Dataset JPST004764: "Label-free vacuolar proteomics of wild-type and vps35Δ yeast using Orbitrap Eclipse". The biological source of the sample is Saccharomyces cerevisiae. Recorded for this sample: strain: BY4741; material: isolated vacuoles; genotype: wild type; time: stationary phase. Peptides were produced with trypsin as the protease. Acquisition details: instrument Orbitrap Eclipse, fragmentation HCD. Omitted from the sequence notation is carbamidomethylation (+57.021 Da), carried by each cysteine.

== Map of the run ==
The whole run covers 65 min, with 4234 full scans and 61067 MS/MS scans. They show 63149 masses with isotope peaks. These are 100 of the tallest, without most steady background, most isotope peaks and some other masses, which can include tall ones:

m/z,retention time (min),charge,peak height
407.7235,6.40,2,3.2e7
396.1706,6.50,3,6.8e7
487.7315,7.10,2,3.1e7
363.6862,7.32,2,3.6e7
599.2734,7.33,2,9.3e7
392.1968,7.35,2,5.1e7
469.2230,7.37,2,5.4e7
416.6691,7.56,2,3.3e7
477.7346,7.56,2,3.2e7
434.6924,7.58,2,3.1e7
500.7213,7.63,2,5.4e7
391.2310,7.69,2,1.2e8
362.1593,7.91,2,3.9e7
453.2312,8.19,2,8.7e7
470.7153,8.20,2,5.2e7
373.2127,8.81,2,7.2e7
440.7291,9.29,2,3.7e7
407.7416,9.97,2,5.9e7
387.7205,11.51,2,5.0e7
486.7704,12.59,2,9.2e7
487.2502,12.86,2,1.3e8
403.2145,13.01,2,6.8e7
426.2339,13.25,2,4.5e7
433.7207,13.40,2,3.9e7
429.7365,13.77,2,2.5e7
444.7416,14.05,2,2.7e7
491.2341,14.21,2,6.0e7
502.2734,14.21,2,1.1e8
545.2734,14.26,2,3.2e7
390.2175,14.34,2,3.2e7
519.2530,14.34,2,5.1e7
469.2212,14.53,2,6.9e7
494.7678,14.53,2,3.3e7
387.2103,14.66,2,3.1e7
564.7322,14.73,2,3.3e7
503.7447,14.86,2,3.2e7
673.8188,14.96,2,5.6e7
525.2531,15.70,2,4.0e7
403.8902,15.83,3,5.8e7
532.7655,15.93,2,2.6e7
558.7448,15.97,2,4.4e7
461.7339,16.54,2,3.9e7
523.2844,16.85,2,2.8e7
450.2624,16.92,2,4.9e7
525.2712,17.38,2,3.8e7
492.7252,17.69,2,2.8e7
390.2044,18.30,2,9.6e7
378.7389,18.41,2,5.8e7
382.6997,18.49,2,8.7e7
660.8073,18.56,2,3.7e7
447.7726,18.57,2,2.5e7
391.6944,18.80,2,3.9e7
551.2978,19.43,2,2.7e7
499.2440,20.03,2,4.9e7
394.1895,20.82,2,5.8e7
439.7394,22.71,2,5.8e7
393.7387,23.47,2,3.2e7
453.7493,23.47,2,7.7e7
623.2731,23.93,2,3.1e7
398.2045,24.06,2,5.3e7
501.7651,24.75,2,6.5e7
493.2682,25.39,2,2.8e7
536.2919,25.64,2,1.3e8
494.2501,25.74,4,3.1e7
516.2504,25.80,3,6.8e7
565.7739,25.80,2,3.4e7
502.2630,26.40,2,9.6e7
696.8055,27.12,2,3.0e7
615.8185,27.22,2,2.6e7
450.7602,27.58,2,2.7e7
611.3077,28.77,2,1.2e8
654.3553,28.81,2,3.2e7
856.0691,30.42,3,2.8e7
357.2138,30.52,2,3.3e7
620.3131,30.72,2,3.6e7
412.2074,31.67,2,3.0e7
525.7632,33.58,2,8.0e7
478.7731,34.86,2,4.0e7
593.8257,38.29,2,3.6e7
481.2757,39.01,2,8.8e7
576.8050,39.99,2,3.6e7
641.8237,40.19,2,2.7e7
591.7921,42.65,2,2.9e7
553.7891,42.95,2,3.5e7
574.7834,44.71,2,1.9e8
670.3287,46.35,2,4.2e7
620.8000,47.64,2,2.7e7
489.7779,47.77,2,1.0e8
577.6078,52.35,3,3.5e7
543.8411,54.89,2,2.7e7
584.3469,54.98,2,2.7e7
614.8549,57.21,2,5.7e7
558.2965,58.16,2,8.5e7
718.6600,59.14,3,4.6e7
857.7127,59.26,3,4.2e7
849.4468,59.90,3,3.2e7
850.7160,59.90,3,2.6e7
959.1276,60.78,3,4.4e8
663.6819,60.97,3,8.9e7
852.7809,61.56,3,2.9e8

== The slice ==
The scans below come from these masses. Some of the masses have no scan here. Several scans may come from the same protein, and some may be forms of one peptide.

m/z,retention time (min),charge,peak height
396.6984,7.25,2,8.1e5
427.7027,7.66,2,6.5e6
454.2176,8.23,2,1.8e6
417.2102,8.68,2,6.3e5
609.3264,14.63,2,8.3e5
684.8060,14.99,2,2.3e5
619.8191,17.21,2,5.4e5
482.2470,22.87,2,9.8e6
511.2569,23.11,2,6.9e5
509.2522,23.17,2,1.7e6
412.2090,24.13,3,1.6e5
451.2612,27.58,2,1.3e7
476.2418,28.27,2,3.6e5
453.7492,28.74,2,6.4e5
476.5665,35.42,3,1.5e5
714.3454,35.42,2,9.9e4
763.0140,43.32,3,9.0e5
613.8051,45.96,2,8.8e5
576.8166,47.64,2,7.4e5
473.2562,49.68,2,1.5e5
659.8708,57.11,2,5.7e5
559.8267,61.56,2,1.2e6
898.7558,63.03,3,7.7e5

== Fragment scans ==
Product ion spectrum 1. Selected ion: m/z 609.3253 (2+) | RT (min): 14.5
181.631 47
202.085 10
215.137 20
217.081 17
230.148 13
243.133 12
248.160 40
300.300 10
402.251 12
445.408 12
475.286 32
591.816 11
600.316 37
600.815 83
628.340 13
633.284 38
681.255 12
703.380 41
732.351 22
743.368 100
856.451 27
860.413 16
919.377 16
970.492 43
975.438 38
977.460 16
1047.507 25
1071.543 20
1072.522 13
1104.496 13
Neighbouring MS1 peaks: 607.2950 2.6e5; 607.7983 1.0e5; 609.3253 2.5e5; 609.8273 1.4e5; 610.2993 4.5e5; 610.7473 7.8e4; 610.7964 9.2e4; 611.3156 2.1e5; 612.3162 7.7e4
Rank 1: RGATEIDLNTK [0.98]
Peak assignments: 743.37: b7, 600.82: precursor-NH3(2+), 970.49: b9, 248.16: y2, 600.32: precursor-H2O(2+), 475.29: y4, 856.45: b8, 1071.54: b10, 628.34: b6, 230.15: y2-H2O
Apparently also in the isolation window: LEDQVAEEER (2+, m/z 609.28): 243.13: b2, 633.28: y5, 732.35: y6, 860.41: y7, 975.44: y8

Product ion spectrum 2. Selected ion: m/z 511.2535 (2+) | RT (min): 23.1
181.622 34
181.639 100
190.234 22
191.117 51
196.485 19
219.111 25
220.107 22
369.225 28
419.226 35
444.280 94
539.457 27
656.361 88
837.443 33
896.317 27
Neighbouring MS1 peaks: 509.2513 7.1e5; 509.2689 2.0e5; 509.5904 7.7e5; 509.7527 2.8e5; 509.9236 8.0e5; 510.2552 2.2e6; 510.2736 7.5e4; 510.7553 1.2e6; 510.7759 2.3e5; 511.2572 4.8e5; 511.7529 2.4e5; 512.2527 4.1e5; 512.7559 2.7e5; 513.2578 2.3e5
Rank 1: AFM(ox)PDPSIK [0.80]; or something unlisted [0.20]
Peak assignments: 444.28: y4, 656.36: y6, 191.12: a2, 219.11: b2

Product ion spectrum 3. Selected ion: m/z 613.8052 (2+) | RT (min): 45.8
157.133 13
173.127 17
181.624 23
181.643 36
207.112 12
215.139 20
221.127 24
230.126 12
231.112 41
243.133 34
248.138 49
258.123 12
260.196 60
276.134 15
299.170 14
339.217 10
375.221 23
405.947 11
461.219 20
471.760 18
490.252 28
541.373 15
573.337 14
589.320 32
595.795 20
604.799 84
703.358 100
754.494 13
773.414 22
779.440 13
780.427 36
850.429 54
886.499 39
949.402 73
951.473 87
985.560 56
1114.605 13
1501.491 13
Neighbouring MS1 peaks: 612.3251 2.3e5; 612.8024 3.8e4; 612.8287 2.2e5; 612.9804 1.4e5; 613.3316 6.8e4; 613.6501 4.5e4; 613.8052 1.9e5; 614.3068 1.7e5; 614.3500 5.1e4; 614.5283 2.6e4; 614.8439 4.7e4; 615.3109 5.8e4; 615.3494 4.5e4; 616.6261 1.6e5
Rank 1: QFTFNVDDIK [0.99]
Peak assignments: 703.36: y6, 951.47: y8, 604.80: precursor-H2O(2+), 949.40: b8-H2O, 260.20: y2, 850.43: y7, 248.14: a2, 589.32: y5, 490.25: y4, 375.22: y3, 276.13: b2, 258.12: b2-H2O

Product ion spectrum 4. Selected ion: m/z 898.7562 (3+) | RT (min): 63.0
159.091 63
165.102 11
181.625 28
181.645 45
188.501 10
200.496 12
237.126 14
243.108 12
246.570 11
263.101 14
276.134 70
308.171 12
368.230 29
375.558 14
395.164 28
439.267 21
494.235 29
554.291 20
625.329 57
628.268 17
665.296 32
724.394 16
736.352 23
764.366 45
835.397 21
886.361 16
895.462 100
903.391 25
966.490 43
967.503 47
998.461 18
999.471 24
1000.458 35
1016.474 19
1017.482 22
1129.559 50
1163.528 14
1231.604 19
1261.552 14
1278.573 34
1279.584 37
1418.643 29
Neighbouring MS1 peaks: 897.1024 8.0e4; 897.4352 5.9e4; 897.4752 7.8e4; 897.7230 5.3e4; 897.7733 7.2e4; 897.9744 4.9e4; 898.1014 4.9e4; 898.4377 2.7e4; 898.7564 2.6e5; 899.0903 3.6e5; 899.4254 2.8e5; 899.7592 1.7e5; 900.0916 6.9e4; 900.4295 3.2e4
Rank 1: FQIGDNNNLFDWTYAGNVADAHVL [0.99]
Peak assignments: 895.46: y9, 276.13: b2, 159.09: immonium W, 625.33: y6, 1129.56: y11, 966.49: y10, 1279.58: b11 iso1, 1278.57: b11, 368.23: y3, 395.16: internal ADAH, 903.39: b8, 1017.48: b9 iso1, 439.27: y4, 554.29: y5, 1016.47: b9, 998.46: b9-H2O, 886.36: b8-NH3, 724.39: y7, 1261.55: b11-NH3, 1163.53: b10, 263.10: internal FD, 308.17: internal AHV, 243.11: internal AGN

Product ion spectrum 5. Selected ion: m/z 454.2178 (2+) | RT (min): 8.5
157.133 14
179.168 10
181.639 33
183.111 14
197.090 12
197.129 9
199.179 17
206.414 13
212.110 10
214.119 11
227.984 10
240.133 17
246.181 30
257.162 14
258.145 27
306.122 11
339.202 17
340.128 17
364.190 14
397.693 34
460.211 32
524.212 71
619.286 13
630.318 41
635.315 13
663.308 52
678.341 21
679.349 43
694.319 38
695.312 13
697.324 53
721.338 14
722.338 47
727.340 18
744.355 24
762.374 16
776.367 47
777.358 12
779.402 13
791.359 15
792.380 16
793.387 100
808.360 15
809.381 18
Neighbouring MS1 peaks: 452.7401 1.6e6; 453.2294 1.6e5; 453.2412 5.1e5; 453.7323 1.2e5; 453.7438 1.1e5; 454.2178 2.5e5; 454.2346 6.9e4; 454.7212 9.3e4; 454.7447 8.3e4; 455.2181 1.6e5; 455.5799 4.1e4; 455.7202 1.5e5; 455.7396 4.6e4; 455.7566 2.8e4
Rank 1: VNGISM(ox)DR [0.90]
Peak assignments: 524.21: y4, 630.32: y6-CH4SO, 694.32: y6, 808.36: y7, 619.29: y5-H2O, 197.09: b2-NH3, 214.12: b2

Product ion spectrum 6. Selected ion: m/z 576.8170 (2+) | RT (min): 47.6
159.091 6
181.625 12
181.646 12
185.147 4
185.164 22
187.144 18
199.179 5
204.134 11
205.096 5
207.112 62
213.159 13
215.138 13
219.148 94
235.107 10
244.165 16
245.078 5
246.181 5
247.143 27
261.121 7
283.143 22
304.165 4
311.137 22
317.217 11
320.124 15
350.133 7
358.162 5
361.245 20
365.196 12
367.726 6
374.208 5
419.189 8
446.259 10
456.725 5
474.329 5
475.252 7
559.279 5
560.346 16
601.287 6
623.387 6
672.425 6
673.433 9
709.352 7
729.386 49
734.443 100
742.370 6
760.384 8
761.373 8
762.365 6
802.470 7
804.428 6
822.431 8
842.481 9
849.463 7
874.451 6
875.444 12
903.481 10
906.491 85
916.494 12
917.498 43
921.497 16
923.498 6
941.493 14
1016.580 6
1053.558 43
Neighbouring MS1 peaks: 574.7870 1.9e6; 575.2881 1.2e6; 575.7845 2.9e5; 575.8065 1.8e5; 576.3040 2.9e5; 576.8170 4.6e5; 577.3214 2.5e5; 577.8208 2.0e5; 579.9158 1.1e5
Rank 1: VFGDPYITLK [0.99]
Peak assignments: 734.44: y6, 219.15: a2, 906.49: y8, 1053.56: y9, 247.14: b2, 361.25: y3, 320.12: internal FGD, 419.19: b4, 849.46: y7, 475.25: internal PYIT, 367.73: y6(2+), 474.33: y4, 374.21: internal PYI, 304.17: b3

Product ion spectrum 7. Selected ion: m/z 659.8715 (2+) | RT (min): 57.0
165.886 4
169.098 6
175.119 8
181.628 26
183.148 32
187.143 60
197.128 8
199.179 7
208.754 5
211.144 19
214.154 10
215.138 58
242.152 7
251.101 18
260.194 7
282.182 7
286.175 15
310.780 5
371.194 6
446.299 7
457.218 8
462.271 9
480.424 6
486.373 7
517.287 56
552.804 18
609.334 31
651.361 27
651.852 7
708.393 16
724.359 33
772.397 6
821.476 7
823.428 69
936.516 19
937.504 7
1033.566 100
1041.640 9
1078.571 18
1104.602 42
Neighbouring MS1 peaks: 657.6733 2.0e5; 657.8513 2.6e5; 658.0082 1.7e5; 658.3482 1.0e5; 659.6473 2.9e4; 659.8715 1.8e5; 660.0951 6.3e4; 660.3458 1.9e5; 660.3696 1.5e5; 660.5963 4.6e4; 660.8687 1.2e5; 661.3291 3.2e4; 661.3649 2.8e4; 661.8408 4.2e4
Rank 1: TLAPIVDFSLSR [0.99]
Peak assignments: 1033.57: y9, 823.43: y7, 187.14: a2, 215.14: b2, 517.29: y9(2+), 1104.60: y10, 724.36: y6, 183.15: internal PI-CO, 609.33: y5, 651.36: precursor-NH3(2+), 936.52: y8, 211.14: internal PI, 552.80: y10(2+), 286.18: b3, 462.27: y4, 197.13: b2-H2O, 175.12: y1, 282.18: internal LAP, 169.10: internal AP

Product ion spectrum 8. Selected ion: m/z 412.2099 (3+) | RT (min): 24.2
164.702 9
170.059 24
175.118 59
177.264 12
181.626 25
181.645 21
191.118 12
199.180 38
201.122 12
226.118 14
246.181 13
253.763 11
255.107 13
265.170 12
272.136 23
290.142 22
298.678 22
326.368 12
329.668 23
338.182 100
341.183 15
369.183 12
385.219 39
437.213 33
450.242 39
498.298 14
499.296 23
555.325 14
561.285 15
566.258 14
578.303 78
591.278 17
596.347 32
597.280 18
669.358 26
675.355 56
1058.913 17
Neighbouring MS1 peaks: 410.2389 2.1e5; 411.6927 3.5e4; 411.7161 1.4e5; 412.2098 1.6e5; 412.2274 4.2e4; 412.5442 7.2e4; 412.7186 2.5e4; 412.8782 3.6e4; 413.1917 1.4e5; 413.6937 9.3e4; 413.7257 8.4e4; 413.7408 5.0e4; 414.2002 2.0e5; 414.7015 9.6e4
Rank 1: DRIIGNEFDR [0.99]
Peak assignments: 175.12: y1, 385.22: b3, 437.21: y3, 669.36: b6, 272.14: b2, 290.14: y2, 498.30: b4, 566.26: y4, 555.33: b5, 255.11: b2-NH3

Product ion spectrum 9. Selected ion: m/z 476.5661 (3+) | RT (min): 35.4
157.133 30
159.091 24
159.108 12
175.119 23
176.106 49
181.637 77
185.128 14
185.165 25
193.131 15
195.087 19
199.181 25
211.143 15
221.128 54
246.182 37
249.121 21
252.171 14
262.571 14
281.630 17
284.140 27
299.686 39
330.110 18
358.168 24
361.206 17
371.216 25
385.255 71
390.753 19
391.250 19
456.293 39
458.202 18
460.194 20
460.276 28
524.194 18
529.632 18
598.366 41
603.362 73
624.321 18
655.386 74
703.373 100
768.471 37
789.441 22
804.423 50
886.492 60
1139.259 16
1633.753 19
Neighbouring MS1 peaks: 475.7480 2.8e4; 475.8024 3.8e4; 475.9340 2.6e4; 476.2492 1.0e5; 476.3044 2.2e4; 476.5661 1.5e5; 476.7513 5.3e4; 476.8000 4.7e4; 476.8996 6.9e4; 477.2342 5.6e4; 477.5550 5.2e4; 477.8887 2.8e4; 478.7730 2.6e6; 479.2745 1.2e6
Rank 1: EAM(ox)GHPWFAPIR [0.99]
Peak assignments: 603.36: y5, 385.26: y3, 886.49: y7, 456.29: y4, 159.09: immonium W, 175.12: y1, 789.44: y6, 524.19: b5-H2O, 330.11: b3-H2O, 193.13: y3(2+)

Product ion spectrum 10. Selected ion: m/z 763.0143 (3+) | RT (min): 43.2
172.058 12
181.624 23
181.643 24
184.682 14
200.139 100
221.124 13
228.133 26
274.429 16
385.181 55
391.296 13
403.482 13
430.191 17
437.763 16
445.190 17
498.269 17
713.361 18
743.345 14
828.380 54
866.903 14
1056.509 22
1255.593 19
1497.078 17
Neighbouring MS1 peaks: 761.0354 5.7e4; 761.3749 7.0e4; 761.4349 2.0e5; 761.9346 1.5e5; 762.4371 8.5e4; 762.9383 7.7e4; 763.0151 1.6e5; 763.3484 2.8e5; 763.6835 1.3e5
Rank 1: NISDLEAGTDTNDIDNTIHQT [0.90]
Peak assignments: 200.14: a2, 385.18: y3, 828.38: y7, 228.13: b2, 1056.51: y9, 713.36: y6, 498.27: y4, 430.19: b4, 445.19: internal SDLE, 743.35: b7

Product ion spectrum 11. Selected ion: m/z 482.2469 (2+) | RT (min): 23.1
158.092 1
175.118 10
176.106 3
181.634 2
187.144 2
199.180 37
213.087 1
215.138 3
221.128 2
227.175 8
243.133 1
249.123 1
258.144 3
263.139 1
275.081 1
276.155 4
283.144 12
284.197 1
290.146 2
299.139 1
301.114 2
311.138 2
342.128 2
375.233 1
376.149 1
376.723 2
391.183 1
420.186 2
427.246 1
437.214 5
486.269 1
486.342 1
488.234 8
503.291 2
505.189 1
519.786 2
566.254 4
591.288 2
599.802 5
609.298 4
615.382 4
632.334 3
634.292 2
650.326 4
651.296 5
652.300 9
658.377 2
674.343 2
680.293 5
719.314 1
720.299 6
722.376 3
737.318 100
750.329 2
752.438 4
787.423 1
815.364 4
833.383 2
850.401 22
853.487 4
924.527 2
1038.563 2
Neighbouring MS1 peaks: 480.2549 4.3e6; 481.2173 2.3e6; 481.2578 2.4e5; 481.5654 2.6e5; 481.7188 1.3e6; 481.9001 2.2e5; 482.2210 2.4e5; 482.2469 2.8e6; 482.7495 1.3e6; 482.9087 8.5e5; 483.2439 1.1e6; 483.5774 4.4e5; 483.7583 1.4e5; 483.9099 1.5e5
Against scan 8, this peptide measures about 271.13 Da lighter. The peaks in common include that scan's y1, y2, y3 and y4. Shifted by that mass: that scan's b4 to 227.18 (b2 here), b5 to 284.20 (b3 here).
Rank 1: IIGNEFDR [0.99]
Peak assignments: 737.32: y6, 199.18: a2, 850.40: y7, 175.12: y1, 227.18: b2, 720.30: y6-NH3, 680.29: y5, 437.21: y3, 566.25: y4, 301.11: internal GNE, 674.34: b6, 833.38: y7-NH3, 420.19: y3-NH3, 290.15: y2, 158.09: y1-NH3, 284.20: b3, 719.31: y6-H2O

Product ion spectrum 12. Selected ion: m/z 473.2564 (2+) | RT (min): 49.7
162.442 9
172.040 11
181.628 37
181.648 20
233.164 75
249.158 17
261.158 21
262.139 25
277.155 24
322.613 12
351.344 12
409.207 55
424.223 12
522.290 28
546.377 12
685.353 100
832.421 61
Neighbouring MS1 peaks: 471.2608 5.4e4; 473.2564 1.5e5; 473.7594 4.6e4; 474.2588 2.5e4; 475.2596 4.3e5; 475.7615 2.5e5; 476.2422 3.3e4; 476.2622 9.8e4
Rank 1: IFYLFDK [0.99]
Peak assignments: 685.35: y5, 233.16: a2, 832.42: y6, 409.21: y3, 522.29: y4, 262.14: y2, 277.16: internal YL, 261.16: b2, 249.16: internal YL-CO, 424.22: b3

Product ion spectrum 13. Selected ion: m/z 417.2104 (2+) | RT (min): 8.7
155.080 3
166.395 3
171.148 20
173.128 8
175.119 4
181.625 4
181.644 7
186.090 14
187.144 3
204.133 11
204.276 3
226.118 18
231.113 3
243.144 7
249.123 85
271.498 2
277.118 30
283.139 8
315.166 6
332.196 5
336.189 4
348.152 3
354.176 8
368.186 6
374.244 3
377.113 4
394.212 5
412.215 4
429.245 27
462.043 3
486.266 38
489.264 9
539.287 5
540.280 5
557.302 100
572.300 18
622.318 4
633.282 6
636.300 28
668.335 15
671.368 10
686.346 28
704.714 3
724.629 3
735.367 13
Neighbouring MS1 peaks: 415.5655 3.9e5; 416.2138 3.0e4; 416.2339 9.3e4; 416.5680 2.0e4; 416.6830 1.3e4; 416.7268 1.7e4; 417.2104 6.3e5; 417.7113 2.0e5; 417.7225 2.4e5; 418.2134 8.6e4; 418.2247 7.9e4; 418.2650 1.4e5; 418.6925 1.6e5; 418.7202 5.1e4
Rank 1: FEAGPQGK [0.99]
Peak assignments: 557.30: y6, 249.12: a2, 486.27: y5, 277.12: b2, 686.35: y7, 429.25: y4, 226.12: internal PQ, 668.34: y7-H2O, 204.13: y2, 283.14: internal GPQ, 354.18: internal AGPQ, 315.17: y3-NH3, 540.28: y6-NH3, 332.20: y3, 412.22: y4-NH3, 348.15: b3, 155.08: internal GP

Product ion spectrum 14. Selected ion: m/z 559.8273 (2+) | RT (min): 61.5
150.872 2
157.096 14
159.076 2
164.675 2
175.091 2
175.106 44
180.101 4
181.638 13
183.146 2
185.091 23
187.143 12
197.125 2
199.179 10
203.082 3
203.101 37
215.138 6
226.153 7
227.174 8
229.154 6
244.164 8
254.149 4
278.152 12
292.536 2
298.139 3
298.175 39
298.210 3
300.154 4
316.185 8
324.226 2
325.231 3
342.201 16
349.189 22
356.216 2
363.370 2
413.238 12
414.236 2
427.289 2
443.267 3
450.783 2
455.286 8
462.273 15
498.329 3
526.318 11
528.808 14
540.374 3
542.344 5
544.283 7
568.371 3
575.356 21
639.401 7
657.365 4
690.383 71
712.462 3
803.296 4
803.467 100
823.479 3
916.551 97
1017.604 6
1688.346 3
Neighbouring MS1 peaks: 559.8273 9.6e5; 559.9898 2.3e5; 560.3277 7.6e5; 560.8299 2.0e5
Rank 1: TTLLDILAMK [0.99]
Peak assignments: 803.47: y7, 916.55: y8, 690.38: y6, 175.11: a2, 298.18: b3-H2O, 203.10: b2, 185.09: b2-H2O, 349.19: y3, 575.36: y5, 342.20: internal LLD, 462.27: y4, 413.24: internal DILA, 278.15: y2, 187.14: internal TL-CO, 199.18: internal LL-CO, 455.29: internal LLDI, 316.19: b3, 227.17: internal LL, 215.14: internal TL, 1017.60: y9, 298.21: internal ILA, 203.08: internal AM, 175.09: internal AM-CO

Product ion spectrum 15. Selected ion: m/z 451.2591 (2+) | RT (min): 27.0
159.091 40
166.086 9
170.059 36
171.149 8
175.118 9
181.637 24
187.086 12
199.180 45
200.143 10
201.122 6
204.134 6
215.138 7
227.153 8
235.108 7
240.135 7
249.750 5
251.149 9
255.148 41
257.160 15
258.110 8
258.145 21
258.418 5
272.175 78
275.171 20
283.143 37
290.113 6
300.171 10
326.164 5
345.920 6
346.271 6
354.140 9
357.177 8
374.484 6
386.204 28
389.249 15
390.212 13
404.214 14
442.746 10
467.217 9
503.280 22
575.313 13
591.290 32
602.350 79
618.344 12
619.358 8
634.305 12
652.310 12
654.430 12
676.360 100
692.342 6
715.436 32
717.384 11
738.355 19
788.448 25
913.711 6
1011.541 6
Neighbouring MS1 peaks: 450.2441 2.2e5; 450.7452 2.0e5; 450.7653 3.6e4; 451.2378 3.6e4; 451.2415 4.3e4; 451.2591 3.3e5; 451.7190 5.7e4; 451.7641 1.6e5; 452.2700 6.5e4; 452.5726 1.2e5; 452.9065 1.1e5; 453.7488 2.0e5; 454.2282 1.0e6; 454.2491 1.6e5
Rank 1: WIVVEQK [0.99]
Peak assignments: 602.35: y5, 272.18: a2, 159.09: immonium W, 715.44: y6, 386.20: y3-H2O, 503.28: y4, 258.15: y2-NH3, 275.17: y2, 257.16: y2-H2O, 404.21: y3, 442.75: precursor-NH3(2+), 300.17: b2, 357.18: internal VEQ

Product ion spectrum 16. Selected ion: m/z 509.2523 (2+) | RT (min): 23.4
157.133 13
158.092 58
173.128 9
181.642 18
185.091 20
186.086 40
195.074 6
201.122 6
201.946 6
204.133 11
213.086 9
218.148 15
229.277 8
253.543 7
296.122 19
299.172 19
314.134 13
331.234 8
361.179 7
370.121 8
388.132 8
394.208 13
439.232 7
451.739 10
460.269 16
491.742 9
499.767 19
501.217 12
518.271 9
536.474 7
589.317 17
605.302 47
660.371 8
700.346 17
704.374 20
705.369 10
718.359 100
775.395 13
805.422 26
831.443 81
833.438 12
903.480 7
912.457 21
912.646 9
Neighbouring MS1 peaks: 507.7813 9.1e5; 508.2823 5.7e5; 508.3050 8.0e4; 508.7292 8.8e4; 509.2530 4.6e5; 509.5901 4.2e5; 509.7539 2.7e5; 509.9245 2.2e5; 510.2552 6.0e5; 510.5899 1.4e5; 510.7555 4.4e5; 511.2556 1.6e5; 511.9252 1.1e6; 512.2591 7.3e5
Rank 1: DPTVSWQGK [0.99]
Peak assignments: 605.30: y5, 805.42: y7, 185.09: a2, 704.37: y6, 296.12: b3-H2O, 314.13: b3, 394.21: y7-H2O(2+), 204.13: y2, 451.74: y8(2+), 518.27: y4, 213.09: b2, 195.07: b2-H2O

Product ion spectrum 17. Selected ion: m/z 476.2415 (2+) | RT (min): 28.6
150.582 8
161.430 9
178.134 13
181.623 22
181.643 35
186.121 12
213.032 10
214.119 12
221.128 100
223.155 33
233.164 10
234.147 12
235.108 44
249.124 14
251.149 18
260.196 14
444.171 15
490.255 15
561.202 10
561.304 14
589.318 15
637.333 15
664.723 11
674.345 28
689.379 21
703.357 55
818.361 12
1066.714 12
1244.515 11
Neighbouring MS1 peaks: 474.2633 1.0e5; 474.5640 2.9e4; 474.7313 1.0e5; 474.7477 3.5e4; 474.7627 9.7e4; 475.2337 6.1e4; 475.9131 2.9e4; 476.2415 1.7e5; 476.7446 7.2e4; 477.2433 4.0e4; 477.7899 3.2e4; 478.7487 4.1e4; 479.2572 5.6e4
Against scan 3, this peptide measures about 275.13 Da lighter. Shared peaks include that scan's y2, y4, y5 and y6.
Rank 1: TFNVDDIK [0.99]
Peak assignments: 221.13: a2, 703.36: y6, 444.17: internal NVDD, 589.32: y5, 490.26: y4, 260.20: y2, 249.12: b2

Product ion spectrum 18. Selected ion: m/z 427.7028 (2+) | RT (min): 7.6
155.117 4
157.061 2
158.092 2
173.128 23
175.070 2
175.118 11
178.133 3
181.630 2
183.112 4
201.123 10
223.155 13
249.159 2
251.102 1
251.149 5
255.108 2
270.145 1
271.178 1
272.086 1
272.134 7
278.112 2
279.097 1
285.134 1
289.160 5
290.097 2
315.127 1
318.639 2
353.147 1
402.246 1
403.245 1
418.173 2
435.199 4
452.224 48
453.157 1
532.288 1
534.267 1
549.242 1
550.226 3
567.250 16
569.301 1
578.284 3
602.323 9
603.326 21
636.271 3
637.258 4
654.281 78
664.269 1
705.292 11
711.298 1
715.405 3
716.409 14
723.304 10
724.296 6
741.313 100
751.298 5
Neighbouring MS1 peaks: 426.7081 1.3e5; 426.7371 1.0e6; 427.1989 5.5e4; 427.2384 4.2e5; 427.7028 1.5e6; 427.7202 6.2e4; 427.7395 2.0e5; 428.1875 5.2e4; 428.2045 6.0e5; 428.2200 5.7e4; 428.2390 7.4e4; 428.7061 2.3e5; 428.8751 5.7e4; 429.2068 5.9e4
Rank 1: LSSDYNR [0.99]
Peak assignments: 741.31: y6, 654.28: y5, 452.22: y3, 173.13: a2, 567.25: y4, 175.12: y1, 723.30: y6-H2O, 201.12: b2, 272.13: y2-NH3, 289.16: y2, 637.26: y5-NH3, 435.20: y3-NH3, 183.11: b2-H2O, 636.27: y5-H2O, 550.23: y4-NH3, 290.10: internal SSD, 158.09: y1-NH3, 157.06: internal SS-H2O, 318.64: y5-H2O(2+), 175.07: internal SS, 278.11: internal YN, 549.24: y4-H2O, 453.16: internal SSDY, 270.15: b3-H2O, 272.09: internal SSD-H2O, 251.10: internal DY-CO, 279.10: internal DY

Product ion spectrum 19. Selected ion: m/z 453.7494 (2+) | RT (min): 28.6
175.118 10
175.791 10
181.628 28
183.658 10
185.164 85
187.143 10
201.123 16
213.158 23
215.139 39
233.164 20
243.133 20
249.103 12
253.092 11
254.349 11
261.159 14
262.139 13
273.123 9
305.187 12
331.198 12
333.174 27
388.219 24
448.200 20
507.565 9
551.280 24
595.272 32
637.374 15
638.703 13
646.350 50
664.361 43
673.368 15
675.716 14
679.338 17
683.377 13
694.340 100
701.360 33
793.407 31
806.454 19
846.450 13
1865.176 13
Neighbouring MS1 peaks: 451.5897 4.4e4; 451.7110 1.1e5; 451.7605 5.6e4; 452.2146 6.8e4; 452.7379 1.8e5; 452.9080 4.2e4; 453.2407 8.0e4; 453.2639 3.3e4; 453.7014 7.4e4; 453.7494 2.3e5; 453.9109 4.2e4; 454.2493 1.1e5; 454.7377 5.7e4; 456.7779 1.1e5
Rank 1: LVVFDADK [0.99]
Peak assignments: 694.34: y6, 185.16: a2, 595.27: y5, 793.41: y7, 333.17: y3, 213.16: b2, 448.20: y4, 262.14: y2

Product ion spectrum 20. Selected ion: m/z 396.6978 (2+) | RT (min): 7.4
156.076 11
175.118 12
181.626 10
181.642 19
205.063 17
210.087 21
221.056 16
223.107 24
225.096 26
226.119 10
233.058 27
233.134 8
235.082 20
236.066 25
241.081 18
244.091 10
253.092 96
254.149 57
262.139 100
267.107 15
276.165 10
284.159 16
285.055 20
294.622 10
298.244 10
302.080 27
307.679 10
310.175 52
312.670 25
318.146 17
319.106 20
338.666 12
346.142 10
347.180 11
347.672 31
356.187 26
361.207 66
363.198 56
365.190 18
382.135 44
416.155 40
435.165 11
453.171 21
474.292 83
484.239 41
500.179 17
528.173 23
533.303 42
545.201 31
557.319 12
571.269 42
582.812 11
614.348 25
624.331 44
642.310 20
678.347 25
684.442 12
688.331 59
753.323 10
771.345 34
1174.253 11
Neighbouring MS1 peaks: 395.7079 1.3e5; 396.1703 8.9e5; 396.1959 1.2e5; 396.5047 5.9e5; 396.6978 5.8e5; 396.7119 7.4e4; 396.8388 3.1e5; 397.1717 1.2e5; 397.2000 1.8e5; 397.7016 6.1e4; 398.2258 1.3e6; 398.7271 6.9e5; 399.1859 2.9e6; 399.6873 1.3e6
Rank 1: NGM(ox)IVDK [0.95]
Peak assignments: 262.14: y2, 474.29: y4, 361.21: y3, 302.08: b3-NH3, 614.35: y6-CH4SO, 678.35: y6, 319.11: b3
Apparently also in the isolation window: YDHEASSSYK (3+, m/z 396.17): 310.18: y2, 416.16: b3, 484.24: y4, 545.20: b4, 571.27: y5, 642.31: y6, 771.35: y7

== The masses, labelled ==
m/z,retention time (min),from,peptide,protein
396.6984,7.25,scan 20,NGM(ox)IVDK,ADP1
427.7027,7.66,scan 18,LSSDYNR,ADP1
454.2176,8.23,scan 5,VNGISM(ox)DR,ADP1
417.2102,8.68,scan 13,FEAGPQGK,ADP1
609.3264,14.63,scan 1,RGATEIDLNTK,ADP1
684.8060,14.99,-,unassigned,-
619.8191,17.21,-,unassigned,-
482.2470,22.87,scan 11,IIGNEFDR,ADP1
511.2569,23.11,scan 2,AFM(ox)PDPSIK (uncertain),"ADP1, if the peptide is right"
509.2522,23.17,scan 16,DPTVSWQGK,ADP1
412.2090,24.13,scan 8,DRIIGNEFDR,ADP1
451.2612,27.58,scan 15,WIVVEQK,ADP1
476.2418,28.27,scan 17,TFNVDDIK,ERG26
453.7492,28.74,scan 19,LVVFDADK,MPD1
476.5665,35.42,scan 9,EAM(ox)GHPWFAPIR,CKA1
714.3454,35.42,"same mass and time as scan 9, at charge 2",EAM(ox)GHPWFAPIR,CKA1
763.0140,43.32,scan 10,NISDLEAGTDTNDIDNTIHQT,ADP1
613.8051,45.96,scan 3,QFTFNVDDIK,ERG26
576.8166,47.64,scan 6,VFGDPYITLK,ADP1
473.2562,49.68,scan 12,IFYLFDK,ADP1
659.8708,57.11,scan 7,TLAPIVDFSLSR,MPD1
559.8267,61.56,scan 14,TTLLDILAMK,ADP1
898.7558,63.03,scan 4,FQIGDNNNLFDWTYAGNVADAHVL,ERG26

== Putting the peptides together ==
- Scans 1, 5, 6, 8, 10, 11, 12, 13, 14, 15, 16, 18 and 20: 13 peptides of Probable ATP-dependent permease (ADP1, P25371). These scans cover residues 153-159, 286-295, 316-324, 430-439, 451-458, 519-528, 575-581, 594-600, 644-651, 657-677, 717-727 and 1043-1049 of its 1049 residues. Scan 2 may belong here too.
- Scans 3, 4 and 17: 3 peptides of Sterol-4-alpha-carboxylate 3-dehydrogenase ERG26, decarboxylating (ERG26, P53199). These scans cover residues 48-57 and 205-228 of its 349 residues.
- Scans 7 and 19: 2 peptides of Protein disulfide-isomerase MPD1 (MPD1, Q12404). These scans cover residues 141-152 and 247-254 of its 318 residues.